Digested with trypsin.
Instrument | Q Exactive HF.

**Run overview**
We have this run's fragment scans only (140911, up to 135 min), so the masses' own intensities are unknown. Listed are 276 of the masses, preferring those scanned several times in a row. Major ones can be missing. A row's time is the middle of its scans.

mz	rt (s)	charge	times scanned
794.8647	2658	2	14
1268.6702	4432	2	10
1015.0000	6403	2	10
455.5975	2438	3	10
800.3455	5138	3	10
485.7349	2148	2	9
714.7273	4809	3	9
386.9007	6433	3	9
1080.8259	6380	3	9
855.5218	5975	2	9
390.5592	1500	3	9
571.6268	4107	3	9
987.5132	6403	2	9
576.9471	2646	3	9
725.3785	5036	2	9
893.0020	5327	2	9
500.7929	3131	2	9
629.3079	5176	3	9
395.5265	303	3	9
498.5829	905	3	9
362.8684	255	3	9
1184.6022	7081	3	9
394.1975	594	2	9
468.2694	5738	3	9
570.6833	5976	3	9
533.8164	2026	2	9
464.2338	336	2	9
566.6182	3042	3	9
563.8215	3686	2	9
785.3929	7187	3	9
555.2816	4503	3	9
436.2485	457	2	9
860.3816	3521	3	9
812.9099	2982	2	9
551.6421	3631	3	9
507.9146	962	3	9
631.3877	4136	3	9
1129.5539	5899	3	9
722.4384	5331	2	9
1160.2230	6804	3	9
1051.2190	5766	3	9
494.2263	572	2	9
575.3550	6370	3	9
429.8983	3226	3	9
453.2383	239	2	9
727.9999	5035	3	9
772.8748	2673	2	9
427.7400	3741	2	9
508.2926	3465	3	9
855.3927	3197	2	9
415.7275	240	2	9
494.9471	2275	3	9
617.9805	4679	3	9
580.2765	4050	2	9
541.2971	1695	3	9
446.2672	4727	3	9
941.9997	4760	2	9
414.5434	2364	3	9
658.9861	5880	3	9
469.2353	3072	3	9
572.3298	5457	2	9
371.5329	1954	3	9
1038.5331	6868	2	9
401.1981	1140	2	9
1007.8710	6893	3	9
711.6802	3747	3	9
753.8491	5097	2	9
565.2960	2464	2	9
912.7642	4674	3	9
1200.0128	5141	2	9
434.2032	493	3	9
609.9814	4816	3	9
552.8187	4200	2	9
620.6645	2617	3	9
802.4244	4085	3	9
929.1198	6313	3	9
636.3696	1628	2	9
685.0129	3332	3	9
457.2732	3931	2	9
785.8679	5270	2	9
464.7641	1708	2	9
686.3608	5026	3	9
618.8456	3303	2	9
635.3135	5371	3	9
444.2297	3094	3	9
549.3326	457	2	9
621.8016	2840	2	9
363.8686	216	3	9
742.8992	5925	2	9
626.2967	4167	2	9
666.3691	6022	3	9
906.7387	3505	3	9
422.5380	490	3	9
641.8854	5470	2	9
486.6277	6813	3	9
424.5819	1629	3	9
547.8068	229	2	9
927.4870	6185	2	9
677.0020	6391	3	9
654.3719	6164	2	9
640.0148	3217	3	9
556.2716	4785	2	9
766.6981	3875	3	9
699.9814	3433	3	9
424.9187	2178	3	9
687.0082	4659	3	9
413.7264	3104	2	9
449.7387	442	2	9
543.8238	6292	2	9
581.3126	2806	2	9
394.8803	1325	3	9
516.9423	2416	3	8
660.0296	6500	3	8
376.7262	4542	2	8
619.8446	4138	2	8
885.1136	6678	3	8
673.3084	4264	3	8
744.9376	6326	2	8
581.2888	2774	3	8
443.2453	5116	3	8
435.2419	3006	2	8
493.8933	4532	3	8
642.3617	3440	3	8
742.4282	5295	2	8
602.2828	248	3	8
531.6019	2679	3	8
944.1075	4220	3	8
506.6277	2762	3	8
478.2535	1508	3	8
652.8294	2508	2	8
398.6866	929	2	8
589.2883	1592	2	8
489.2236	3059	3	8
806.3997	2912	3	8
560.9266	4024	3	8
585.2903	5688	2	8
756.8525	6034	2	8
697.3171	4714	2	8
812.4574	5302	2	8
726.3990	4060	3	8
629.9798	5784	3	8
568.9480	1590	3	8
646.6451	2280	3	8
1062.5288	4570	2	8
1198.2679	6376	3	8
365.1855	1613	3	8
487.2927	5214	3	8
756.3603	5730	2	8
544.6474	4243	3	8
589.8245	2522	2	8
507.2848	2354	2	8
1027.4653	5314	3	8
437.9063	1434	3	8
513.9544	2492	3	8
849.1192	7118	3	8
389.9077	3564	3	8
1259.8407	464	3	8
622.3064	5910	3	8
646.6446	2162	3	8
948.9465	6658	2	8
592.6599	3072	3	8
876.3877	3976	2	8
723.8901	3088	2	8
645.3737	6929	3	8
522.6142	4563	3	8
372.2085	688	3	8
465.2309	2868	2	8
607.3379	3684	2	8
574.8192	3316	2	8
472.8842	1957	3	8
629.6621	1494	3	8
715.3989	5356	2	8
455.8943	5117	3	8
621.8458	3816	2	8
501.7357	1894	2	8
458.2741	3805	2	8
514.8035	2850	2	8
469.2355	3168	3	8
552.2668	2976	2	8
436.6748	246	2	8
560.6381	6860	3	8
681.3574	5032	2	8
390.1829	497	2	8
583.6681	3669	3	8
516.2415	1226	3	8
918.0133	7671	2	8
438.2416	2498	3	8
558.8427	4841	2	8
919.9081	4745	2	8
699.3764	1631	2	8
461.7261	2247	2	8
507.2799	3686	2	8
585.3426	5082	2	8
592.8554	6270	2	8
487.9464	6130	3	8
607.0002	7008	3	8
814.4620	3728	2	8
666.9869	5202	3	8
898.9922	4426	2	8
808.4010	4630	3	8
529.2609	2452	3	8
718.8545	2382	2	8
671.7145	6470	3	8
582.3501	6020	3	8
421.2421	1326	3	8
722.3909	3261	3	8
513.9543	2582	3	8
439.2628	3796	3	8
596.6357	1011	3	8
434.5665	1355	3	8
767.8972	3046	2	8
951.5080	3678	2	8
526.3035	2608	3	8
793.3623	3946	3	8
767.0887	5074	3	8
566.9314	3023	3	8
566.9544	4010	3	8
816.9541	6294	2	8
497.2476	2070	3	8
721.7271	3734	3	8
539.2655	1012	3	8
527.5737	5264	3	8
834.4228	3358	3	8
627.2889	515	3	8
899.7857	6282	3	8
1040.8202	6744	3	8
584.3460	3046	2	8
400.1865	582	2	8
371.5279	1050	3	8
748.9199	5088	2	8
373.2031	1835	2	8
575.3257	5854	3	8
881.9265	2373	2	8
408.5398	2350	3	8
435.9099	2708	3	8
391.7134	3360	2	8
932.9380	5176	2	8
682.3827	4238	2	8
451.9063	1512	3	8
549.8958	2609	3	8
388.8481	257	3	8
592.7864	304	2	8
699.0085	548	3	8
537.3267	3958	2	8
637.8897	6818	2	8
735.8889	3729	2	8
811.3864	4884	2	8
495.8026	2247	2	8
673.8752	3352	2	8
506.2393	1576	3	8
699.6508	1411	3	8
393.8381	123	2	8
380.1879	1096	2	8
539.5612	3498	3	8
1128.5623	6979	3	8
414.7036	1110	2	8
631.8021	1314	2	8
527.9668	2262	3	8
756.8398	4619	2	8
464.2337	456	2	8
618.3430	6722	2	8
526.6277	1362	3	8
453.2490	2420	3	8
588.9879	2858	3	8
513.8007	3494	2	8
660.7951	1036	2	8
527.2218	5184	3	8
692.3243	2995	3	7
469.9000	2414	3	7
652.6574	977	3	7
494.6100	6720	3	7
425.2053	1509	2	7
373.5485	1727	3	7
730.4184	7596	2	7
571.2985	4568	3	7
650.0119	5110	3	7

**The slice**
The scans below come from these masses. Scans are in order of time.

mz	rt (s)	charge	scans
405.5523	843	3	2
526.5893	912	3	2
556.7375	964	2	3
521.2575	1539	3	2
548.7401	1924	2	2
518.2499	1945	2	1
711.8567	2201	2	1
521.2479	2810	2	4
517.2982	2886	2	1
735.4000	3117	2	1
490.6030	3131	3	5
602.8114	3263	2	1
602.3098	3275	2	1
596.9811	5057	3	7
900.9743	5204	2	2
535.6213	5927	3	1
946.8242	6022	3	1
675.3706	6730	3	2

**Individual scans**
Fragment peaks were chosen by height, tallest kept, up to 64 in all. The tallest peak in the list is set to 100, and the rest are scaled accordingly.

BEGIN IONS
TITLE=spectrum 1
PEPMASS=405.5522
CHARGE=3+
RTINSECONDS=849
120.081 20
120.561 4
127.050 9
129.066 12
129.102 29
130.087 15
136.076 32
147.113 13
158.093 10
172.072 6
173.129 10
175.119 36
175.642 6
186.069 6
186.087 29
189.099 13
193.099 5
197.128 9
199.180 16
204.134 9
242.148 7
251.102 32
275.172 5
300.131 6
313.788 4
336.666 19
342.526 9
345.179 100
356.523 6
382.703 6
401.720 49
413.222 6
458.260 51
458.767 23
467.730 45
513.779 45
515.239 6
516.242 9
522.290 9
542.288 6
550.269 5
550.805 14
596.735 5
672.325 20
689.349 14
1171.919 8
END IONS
Ranking:
#1 GGGQIIPTC[Carbamidomethyl]RR (confidence 0.99)
Interpreted peaks:
158.093: y(1)-NH3
172.072: b(3)
175.119: y(1)
186.087: internal-GQ
242.148: internal-QI
300.131: b(4)
336.666: y(5)-NH3^2+
345.179: y(5)^2+
401.720: y(6)^2+
458.260: y(7)^2+
513.779: y(8)-NH3^2+
515.239: internal-PTC[Carbamidomethyl]R
522.290: y(8)^2+
542.288: y(9)-NH3^2+
550.805: y(9)^2+
672.325: y(5)-NH3
689.349: y(5)

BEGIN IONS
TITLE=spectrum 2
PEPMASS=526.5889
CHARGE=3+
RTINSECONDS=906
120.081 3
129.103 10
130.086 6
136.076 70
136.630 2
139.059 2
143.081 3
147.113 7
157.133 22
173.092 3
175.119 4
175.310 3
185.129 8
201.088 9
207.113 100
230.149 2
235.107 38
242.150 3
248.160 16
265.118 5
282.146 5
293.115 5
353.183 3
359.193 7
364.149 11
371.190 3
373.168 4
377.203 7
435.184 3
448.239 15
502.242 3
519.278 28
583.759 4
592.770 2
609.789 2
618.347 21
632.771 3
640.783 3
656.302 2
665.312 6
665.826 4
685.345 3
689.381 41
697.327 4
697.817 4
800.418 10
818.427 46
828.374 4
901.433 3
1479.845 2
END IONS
Ranking:
#1 ALLNNSHYYHM[Oxidation]AK (confidence 0.99)
Interpreted peaks:
129.103: y(1)-H2O
130.086: y(1)-NH3
136.076: Y immonium
147.113: y(1)
157.133: a(2)
185.129: b(2)
502.242: y(4)
583.759: y(9)^2+
640.783: y(10)^2+
665.312: y(5)
697.327: y(11)^2+
828.374: y(6)
901.433: y(7)-CH4SO

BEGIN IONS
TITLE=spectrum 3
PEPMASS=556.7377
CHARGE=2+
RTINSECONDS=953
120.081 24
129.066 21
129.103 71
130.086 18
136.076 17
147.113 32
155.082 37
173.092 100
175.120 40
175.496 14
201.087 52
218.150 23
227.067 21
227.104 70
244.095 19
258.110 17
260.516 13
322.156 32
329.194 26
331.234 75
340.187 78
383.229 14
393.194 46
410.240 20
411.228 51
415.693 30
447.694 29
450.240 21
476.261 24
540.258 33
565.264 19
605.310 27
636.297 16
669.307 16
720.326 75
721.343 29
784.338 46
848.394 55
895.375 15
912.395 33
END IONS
Ranking:
#1 AEQDEFAM[Oxidation]R (confidence 0.99)
Interpreted peaks:
120.081: F immonium
173.092: a(2)
175.120: y(1)
201.087: b(2)
322.156: y(2)
329.194: y(3)-CH4SO
393.194: y(3)
447.694: y(7)-H2O^2+
476.261: y(4)-CH4SO
540.258: y(4)
605.310: y(5)-CH4SO
669.307: y(5)
784.338: y(6)
848.394: y(7)-CH4SO
895.375: y(7)-NH3
912.395: y(7)

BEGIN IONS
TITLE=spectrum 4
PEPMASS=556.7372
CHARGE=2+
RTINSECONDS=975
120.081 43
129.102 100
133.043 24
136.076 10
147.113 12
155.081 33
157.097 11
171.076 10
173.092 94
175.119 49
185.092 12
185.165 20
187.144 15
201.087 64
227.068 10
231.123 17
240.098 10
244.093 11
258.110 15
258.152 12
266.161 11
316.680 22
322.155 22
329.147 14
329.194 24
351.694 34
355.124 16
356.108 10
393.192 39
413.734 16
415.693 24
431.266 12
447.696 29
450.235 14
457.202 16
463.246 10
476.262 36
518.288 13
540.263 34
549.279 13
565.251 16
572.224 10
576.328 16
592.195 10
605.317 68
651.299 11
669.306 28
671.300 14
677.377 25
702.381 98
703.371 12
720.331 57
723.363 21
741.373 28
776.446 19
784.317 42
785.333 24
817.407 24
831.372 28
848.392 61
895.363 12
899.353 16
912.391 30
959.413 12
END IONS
Same precursor as scan 3 and at about the same time. The peaks in common include scan 3's b(2), y(1), y(2), y(3), y(4), y(5) and y(7).
Ranking:
#1 AEQDEFAM[Oxidation]R (confidence 0.99)
Interpreted peaks:
120.081: F immonium
173.092: a(2)
175.119: y(1)
201.087: b(2)
322.155: y(2)
329.147: b(3)
329.194: y(3)-CH4SO
393.192: y(3)
447.696: y(7)-H2O^2+
476.262: y(4)-CH4SO
540.263: y(4)
651.299: y(5)-H2O
669.306: y(5)
720.331: y(6)-CH4SO
784.317: y(6)
848.392: y(7)-CH4SO
895.363: y(7)-NH3
912.391: y(7)

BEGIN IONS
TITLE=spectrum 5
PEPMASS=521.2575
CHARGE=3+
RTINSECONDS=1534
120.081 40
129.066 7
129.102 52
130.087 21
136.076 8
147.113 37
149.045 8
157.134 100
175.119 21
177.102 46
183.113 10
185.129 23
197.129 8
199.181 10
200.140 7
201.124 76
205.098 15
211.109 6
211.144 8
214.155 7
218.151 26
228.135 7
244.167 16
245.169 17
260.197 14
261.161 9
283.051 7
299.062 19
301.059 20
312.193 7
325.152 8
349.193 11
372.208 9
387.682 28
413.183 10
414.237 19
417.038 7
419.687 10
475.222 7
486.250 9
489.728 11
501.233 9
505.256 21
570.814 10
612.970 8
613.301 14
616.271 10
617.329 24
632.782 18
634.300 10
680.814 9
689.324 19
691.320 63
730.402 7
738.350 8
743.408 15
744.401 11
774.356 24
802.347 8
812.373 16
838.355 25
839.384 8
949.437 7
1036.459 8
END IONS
Relative to scan 2, this peptide measures about 15.99 Da lighter. The peaks in common include that scan's b(2) and y(1). Moved by the same mass, divided by the ion's charge: that scan's y(4) to 486.250, y(6) to 812.373, y(10)^2+ to 632.782, y(11)^2+ to 689.324.
Ranking:
#1 ALLNNSHYYHMAK (confidence 0.99)
Interpreted peaks:
129.102: y(1)-H2O
130.087: y(1)-NH3
136.076: Y immonium
147.113: y(1)
157.134: a(2)
185.129: b(2)
200.140: y(2)-H2O
201.124: y(2)-NH3
218.151: y(2)
349.193: y(3)
475.222: y(7)^2+
486.250: y(4)
632.782: y(10)^2+
680.814: y(11)-NH3^2+
689.324: y(11)^2+
812.373: y(6)
949.437: y(7)
1036.459: y(8)
Likely interfering peptide: GFM[Oxidation]GEC[Carbamidomethyl]GLR, 2+, precursor 521.73. Ions: y(1) 175.119, b(2) 205.098, y(4) 505.256, y(5) 634.300, y(6) 691.320, y(7) 838.355

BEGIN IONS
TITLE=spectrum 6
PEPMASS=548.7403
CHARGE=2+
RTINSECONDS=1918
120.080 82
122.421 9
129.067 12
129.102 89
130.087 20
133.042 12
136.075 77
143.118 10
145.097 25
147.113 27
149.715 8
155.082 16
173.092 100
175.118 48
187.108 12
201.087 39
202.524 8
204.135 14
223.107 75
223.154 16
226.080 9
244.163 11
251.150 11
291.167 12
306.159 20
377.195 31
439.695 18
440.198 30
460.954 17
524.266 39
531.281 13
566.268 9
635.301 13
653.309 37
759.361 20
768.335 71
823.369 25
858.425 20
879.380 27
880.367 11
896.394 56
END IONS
Relative to scan 4, this peptide measures about 15.99 Da lighter. The peaks in common include scan 4's b(2) and y(1). Shifted by that mass: scan 4's y(2) to 306.159, y(3) to 377.195, y(4) to 524.266, y(5) to 653.309, y(6) to 768.335.
Ranking:
#1 AEQDEFAMR (confidence 0.99)
Interpreted peaks:
120.080: F immonium
173.092: a(2)
175.118: y(1)
201.087: b(2)
306.159: y(2)
377.195: y(3)
439.695: y(7)-H2O^2+
524.266: y(4)
635.301: y(5)-H2O
653.309: y(5)
768.335: y(6)
896.394: y(7)

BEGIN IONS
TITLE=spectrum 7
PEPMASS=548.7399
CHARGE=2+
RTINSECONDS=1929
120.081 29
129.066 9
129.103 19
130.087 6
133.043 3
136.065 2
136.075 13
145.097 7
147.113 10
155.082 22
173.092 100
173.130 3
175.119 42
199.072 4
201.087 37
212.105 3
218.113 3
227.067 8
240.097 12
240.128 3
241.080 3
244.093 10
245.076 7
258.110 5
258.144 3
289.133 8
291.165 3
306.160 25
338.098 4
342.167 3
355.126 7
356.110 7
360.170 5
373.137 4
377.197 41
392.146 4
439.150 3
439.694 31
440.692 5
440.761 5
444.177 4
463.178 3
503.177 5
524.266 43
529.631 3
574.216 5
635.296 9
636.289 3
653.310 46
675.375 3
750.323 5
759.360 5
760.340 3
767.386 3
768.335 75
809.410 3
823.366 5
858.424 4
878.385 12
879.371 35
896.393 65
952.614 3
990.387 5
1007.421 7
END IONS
Same precursor as scan 6 and at about the same time. Recurring here: scan 6's b(2), y(1), y(2), y(3), y(4), y(5), y(6) and y(7).
Ranking:
#1 AEQDEFAMR (confidence 0.99)
Interpreted peaks:
120.081: F immonium
173.092: a(2)
175.119: y(1)
201.087: b(2)
227.067: internal-DE-H2O
240.097: internal-EQ-H2O
244.093: internal-QD
245.076: internal-DE
258.110: internal-EQ
289.133: y(2)-NH3
306.160: y(2)
355.126: internal-EQD-H2O
360.170: y(3)-NH3
373.137: internal-EQD
377.197: y(3)
392.146: internal-DEF
439.694: y(7)-H2O^2+
444.177: b(4)
524.266: y(4)
635.296: y(5)-H2O
653.310: y(5)
750.323: y(6)-H2O
768.335: y(6)
878.385: y(7)-H2O
879.371: y(7)-NH3
896.393: y(7)
1007.421: y(8)-H2O

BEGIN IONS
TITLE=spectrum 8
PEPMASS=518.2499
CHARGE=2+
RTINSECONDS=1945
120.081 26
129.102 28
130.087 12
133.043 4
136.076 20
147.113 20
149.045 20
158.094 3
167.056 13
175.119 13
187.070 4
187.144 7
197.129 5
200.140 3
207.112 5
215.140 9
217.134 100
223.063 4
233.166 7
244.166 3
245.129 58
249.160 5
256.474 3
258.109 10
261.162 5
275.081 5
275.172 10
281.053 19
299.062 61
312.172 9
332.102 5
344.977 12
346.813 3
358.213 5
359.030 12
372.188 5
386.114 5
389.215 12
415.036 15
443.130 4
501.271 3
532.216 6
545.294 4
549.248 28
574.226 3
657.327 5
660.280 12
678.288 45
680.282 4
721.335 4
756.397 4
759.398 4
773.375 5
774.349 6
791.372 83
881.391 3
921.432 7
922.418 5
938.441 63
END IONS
Ranking:
#1 PFIEC[Carbamidomethyl]NGAK (confidence 0.99)
Interpreted peaks:
120.081: F immonium
129.102: y(1)-H2O
130.087: y(1)-NH3
133.043: C(cam) immonium
147.113: y(1)
200.140: y(2)-H2O
217.134: a(2)
233.166: internal-FI-CO
245.129: b(2)
261.162: internal-FI
275.081: internal-C[Carbamidomethyl]N
275.172: y(3)
332.102: internal-C[Carbamidomethyl]NG
358.213: b(3)
372.188: y(4)-NH3
389.215: y(4)
532.216: y(5)-NH3
549.248: y(5)
660.280: y(6)-H2O
678.288: y(6)
774.349: y(7)-NH3
791.372: y(7)
938.441: y(8)

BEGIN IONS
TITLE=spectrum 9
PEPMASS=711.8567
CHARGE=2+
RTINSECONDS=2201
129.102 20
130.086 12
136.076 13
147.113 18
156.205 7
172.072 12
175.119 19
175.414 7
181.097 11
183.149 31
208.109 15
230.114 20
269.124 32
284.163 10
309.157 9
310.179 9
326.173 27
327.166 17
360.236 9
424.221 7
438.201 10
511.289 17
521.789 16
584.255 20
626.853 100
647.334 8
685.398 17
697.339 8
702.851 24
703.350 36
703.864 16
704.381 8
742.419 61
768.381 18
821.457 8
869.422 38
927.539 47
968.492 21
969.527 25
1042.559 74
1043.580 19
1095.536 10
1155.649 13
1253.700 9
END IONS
Ranking:
#1 QPTQVTAIC[Carbamidomethyl]NYK (confidence 0.99)
Interpreted peaks:
129.102: y(1)-H2O
130.086: y(1)-NH3
136.076: Y immonium
147.113: y(1)
208.109: b(2)-H2O
309.157: b(3)-H2O
310.179: y(2)
327.166: b(3)
424.221: y(3)
438.201: b(4)-NH3
584.255: y(4)
697.339: y(5)
702.851: precursor-H2O^2+
703.350: precursor-NH3^2+
768.381: y(6)
821.457: b(8)-H2O
869.422: y(7)
968.492: y(8)
1095.536: b(10)-H2O

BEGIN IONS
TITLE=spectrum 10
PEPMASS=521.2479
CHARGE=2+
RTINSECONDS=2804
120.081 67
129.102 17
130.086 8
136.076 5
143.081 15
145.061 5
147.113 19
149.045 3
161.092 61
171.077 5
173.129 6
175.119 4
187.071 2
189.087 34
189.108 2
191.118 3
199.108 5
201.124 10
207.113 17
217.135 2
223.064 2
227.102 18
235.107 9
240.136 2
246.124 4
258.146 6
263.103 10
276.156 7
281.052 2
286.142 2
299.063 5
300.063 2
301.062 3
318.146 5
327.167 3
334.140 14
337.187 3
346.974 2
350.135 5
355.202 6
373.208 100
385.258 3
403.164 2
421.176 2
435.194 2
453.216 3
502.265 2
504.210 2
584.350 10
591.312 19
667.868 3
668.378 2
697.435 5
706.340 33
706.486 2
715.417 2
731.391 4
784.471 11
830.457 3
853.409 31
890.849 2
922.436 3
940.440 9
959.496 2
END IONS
Ranking:
#1 TSFDAFPEK (confidence 0.99)
Interpreted peaks:
120.081: F immonium
129.102: y(1)-H2O
130.086: y(1)-NH3
147.113: y(1)
161.092: a(2)
171.077: b(2)-H2O
187.071: internal-DA
189.087: b(2)
199.108: internal-PE-CO
207.113: internal-SF-CO
227.102: internal-PE
235.107: internal-SF
258.146: y(2)-H2O
263.103: internal-FD
276.156: y(2)
318.146: b(3)-H2O
334.140: internal-FDA
350.135: internal-SFD
373.208: y(3)
502.265: y(4)-H2O
504.210: b(5)-H2O
591.312: y(5)
706.340: y(6)
853.409: y(7)
922.436: y(8)-H2O
940.440: y(8)

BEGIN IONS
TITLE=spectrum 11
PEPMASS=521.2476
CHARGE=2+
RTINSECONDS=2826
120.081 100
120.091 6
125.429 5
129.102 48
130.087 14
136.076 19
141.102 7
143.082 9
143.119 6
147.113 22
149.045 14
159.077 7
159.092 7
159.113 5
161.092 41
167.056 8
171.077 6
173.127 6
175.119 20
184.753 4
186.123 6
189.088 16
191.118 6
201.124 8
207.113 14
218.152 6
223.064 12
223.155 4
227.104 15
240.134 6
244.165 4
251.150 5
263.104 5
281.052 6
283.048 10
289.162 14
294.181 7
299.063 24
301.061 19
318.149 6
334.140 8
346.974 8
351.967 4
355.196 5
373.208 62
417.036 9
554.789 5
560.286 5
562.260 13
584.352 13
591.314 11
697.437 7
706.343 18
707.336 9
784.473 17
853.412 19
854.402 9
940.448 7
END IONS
The same precursor as scan 10 and at about the same time. The peaks in common include that scan's b(2), y(1), y(3), y(5), y(6), y(7) and y(8).
Ranking:
#1 TSFDAFPEK (confidence 0.99)
Interpreted peaks:
120.081: F immonium
129.102: y(1)-H2O
130.087: y(1)-NH3
147.113: y(1)
161.092: a(2)
171.077: b(2)-H2O
189.088: b(2)
227.104: internal-PE
263.104: internal-FD
318.149: b(3)-H2O
334.140: internal-FDA
355.196: y(3)-H2O
373.208: y(3)
591.314: y(5)
706.343: y(6)
853.412: y(7)
940.448: y(8)

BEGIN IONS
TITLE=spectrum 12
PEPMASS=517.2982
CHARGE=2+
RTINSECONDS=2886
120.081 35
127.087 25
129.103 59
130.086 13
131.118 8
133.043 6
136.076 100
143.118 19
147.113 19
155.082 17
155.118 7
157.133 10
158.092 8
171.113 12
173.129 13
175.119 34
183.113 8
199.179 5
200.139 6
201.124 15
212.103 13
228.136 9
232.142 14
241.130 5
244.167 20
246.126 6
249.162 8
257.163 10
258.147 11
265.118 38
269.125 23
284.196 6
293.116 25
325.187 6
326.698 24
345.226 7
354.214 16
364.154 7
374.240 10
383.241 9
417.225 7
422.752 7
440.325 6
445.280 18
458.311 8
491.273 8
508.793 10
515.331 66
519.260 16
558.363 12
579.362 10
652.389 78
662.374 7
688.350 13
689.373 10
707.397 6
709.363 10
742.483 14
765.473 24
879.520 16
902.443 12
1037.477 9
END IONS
Ranking:
#1 GPNLHGLIGR (confidence 0.99)
Interpreted peaks:
127.087: a(2)
155.082: b(2)
158.092: y(1)-NH3
175.119: y(1)
232.142: y(2)
241.130: a(3)
269.125: b(3)
284.196: internal-GLI
325.187: internal-PNL
326.698: y(6)^2+
345.226: y(3)
383.241: y(7)^2+
458.311: y(4)
508.793: precursor-NH3^2+
515.331: y(5)
652.389: y(6)
689.373: b(7)
765.473: y(7)
879.520: y(8)

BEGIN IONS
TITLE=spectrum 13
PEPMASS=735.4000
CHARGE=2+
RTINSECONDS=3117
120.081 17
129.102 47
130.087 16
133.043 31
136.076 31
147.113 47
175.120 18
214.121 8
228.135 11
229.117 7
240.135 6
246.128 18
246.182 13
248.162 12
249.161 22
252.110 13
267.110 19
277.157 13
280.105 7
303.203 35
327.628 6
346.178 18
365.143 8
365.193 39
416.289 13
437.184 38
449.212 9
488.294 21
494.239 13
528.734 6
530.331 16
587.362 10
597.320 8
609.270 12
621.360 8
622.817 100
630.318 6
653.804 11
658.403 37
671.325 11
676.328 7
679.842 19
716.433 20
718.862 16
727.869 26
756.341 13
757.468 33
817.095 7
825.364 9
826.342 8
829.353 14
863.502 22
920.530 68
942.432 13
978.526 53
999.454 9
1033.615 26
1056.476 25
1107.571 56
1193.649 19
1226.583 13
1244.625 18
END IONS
Ranking:
#1 LYC[Carbamidomethyl]IYVAVGQKR (confidence 0.99)
Interpreted peaks:
133.043: C(cam) immonium
136.076: Y immonium
175.120: y(1)
228.135: internal-AVG
249.161: a(2)
277.157: b(2)
437.184: b(3)
488.294: y(4)
587.362: y(5)
597.320: y(10)^2+
658.403: y(6)
757.468: y(7)
920.530: y(8)
1033.615: y(9)
1193.649: y(10)

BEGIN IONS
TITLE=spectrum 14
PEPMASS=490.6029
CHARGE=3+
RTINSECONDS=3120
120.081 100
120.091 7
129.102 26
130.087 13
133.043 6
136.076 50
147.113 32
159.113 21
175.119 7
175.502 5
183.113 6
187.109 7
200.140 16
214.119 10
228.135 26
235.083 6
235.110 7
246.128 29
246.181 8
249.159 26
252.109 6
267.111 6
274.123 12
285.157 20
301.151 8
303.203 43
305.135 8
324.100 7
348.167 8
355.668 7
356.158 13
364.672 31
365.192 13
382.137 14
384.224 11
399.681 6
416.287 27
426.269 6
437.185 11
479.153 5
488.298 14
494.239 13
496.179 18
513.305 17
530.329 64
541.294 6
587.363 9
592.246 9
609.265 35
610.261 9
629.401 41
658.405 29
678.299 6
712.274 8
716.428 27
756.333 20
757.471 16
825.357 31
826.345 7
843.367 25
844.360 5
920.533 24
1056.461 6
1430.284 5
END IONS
The same neutral mass as scan 13, at another charge and at about the same time. The peaks in common include scan 13's b(3), y(1), y(4), y(5), y(6), y(7) and y(8).
Ranking:
#1 LYC[Carbamidomethyl]IYVAVGQKR (confidence 0.98)
Interpreted peaks:
133.043: C(cam) immonium
136.076: Y immonium
175.119: y(1)
249.159: a(2)
437.185: b(3)
488.298: y(4)
587.363: y(5)
658.405: y(6)
757.471: y(7)
920.533: y(8)

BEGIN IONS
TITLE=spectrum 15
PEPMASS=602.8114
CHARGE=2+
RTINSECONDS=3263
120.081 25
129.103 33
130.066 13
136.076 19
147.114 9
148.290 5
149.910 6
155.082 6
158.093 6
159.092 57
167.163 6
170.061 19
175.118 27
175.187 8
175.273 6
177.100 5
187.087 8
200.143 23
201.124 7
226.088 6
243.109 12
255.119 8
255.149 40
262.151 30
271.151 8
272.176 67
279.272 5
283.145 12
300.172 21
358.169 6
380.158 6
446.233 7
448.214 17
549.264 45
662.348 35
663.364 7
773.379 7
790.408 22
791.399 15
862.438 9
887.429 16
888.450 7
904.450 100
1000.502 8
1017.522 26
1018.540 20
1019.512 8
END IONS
Ranking:
#1 WLNQLTGESR isolated at M+1 (confidence 0.99)
Interpreted peaks:
158.093: y(1)-NH3
159.092: W immonium
175.118: y(1)
243.109: internal-NQ
262.151: y(2)
272.176: a(2)
300.172: b(2)
448.214: y(4)
549.264: y(5)
662.348: y(6)
773.379: y(7)-NH3
790.408: y(7)
887.429: y(8)-NH3
904.450: y(8)
1000.502: y(9)-NH3
1017.522: y(9)

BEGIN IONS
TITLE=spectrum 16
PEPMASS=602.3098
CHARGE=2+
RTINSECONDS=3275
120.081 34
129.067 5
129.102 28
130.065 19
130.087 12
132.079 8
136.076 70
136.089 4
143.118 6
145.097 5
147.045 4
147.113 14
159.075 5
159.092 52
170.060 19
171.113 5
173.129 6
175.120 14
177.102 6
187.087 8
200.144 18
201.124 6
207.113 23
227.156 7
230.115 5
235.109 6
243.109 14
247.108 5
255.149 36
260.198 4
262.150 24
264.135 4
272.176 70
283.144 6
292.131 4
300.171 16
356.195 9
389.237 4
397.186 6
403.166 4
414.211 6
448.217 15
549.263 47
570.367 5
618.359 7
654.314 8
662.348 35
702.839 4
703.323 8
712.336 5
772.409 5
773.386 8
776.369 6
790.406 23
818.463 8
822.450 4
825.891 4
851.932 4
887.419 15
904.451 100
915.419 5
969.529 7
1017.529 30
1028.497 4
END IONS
Ranking:
#1 WLNQLTGESR (confidence 0.99)
Interpreted peaks:
159.075: internal-TG
159.092: W immonium
175.120: y(1)
243.109: internal-NQ
262.150: y(2)
272.176: a(2)
300.171: b(2)
356.195: internal-LNQ
397.186: b(3)-NH3
414.211: b(3)
448.217: y(4)
549.263: y(5)
662.348: y(6)
773.386: y(7)-NH3
790.406: y(7)
887.419: y(8)-NH3
904.451: y(8)
1017.529: y(9)

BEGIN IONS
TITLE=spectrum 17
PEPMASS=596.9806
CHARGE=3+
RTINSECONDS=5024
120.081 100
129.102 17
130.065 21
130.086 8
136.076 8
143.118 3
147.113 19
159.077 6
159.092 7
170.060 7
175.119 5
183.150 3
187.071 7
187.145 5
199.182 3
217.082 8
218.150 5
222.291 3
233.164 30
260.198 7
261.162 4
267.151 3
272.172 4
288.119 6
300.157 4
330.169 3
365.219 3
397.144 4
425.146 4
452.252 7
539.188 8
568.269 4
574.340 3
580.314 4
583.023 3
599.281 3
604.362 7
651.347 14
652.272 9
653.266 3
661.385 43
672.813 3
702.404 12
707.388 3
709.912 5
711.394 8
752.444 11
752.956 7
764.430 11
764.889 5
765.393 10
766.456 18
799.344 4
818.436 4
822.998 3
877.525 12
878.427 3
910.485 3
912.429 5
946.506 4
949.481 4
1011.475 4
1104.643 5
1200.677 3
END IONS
Ranking:
#1 FLDDGHNILLAQSFAK (confidence 0.99)
Interpreted peaks:
120.081: F immonium
129.102: y(1)-H2O
130.086: y(1)-NH3
147.113: y(1)
218.150: y(2)
233.164: a(2)
261.162: b(2)
365.219: y(3)
452.252: y(4)
580.314: y(5)
651.347: y(6)
707.388: y(13)^2+
764.430: y(7)
764.889: y(14)^2+
799.344: b(7)
877.525: y(8)
912.429: b(8)
1104.643: y(10)

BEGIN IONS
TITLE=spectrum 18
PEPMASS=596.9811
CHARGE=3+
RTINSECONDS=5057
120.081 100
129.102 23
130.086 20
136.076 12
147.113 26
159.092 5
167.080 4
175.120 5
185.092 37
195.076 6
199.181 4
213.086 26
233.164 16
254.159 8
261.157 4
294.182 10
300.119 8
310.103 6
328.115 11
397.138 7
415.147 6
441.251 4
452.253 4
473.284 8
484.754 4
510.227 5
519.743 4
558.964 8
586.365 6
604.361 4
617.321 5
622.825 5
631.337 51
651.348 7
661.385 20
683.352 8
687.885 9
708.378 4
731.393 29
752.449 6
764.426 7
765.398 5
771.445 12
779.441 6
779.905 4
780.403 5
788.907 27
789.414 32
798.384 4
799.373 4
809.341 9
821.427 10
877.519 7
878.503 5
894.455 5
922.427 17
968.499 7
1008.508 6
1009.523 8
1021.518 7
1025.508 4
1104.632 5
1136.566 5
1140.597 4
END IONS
Same precursor as scan 17. The peaks in common include scan 17's b(2), y(1), y(4), y(6), y(7), y(8) and y(10).
Ranking:
#1 FLDDGHNILLAQSFAK (confidence 0.99)
Interpreted peaks:
120.081: F immonium
129.102: y(1)-H2O
130.086: y(1)-NH3
147.113: y(1)
233.164: a(2)
261.157: b(2)
452.253: y(4)
651.348: y(6)
764.426: y(7)
821.427: y(15)^2+
877.519: y(8)
1025.508: b(9)
1104.632: y(10)

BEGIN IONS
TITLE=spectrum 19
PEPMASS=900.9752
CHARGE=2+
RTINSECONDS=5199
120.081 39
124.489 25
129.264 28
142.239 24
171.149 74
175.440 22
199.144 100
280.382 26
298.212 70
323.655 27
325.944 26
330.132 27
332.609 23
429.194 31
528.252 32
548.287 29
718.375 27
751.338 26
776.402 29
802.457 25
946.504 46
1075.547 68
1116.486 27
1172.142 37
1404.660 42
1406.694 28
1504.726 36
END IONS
Ranking:
#1 VVVVDDVEAVEVC[Carbamidomethyl]GALK (confidence 0.90)
Interpreted peaks:
171.149: a(2)
199.144: b(2)
298.212: b(3)
330.132: internal-VDD
548.287: y(5)
776.402: y(7)
946.504: y(9)
1075.547: y(10)
1404.660: y(13)

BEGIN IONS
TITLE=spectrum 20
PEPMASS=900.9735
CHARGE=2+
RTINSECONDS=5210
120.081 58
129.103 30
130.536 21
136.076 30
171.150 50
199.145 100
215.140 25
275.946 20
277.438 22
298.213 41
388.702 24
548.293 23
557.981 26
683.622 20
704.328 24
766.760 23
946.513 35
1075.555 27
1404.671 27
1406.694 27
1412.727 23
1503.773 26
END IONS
The same precursor as scan 19 and at about the same time. The peaks in common include scan 19's b(2), b(3), y(5), y(9), y(10) and y(13).
Ranking:
#1 VVVVDDVEAVEVC[Carbamidomethyl]GALK (confidence 0.90)
Interpreted peaks:
129.103: y(1)-H2O
171.150: a(2)
199.145: b(2)
298.213: b(3)
548.293: y(5)
946.513: y(9)
1075.555: y(10)
1404.671: y(13)
1503.773: y(14)

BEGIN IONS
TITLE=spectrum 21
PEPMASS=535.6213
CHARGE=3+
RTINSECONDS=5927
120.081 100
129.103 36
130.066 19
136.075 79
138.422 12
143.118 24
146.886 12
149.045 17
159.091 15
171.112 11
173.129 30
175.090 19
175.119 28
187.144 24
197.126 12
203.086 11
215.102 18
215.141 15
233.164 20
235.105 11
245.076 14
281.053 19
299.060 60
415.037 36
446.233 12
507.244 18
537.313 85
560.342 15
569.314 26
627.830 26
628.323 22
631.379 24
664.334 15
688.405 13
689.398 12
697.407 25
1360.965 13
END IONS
Ranking: no reliable match

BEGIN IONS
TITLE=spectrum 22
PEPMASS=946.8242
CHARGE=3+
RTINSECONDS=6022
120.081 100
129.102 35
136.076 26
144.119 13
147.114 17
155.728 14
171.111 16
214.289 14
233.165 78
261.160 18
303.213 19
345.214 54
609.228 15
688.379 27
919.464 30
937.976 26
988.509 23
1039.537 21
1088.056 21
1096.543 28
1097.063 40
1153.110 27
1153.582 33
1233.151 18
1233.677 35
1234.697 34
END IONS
Ranking:
#1 FLNGTIDTTFIDEHPQLFQFKPTK isolated at M+1 (confidence 0.90)
Interpreted peaks:
120.081: F immonium
129.102: y(1)-H2O
147.114: y(1)
233.165: a(2)
261.160: b(2)
345.214: y(3)
937.976: y(15)^2+
988.509: y(16)^2+
1088.056: y(18)-NH3^2+
1096.543: y(18)^2+
1153.110: y(19)^2+
1233.677: y(10)

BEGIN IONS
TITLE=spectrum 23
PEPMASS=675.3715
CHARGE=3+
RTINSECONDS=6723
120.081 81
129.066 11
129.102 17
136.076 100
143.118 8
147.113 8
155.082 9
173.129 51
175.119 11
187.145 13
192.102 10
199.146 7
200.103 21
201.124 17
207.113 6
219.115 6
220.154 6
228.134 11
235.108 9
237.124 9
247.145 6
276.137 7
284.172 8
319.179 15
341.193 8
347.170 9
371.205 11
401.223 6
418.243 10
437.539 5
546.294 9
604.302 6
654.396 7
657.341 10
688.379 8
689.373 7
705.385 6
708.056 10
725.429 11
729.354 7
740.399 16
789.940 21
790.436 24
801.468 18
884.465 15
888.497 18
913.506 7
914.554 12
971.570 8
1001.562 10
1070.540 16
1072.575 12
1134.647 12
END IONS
Ranking:
#1 AGAFVVAELDHIITFVGHK (confidence 0.99)
Interpreted peaks:
120.081: F immonium
129.066: b(2)
129.102: y(1)-H2O
147.113: y(1)
200.103: b(3)
284.172: y(2)
319.179: a(4)
341.193: y(3)
347.170: b(4)
688.379: y(6)
740.399: y(13)^2+
789.940: y(14)^2+
790.436: y(14)^2+ isotope
801.468: y(7)
914.554: y(8)

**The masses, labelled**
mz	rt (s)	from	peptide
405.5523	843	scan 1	GGGQIIPTC[Carbamidomethyl]RR
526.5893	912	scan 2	ALLNNSHYYHM[Oxidation]AK
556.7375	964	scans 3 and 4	AEQDEFAM[Oxidation]R
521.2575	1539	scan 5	ALLNNSHYYHMAK
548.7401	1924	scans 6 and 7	AEQDEFAMR
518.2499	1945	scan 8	PFIEC[Carbamidomethyl]NGAK
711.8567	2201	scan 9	QPTQVTAIC[Carbamidomethyl]NYK
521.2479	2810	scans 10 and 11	TSFDAFPEK
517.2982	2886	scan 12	GPNLHGLIGR
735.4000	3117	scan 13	LYC[Carbamidomethyl]IYVAVGQKR
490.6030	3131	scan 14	LYC[Carbamidomethyl]IYVAVGQKR
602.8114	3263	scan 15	WLNQLTGESR isolated at M+1
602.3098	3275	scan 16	WLNQLTGESR
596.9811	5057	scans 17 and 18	FLDDGHNILLAQSFAK
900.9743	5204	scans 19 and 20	VVVVDDVEAVEVC[Carbamidomethyl]GALK
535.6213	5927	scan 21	not assigned
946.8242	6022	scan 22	FLNGTIDTTFIDEHPQLFQFKPTK isolated at M+1
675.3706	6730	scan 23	AGAFVVAELDHIITFVGHK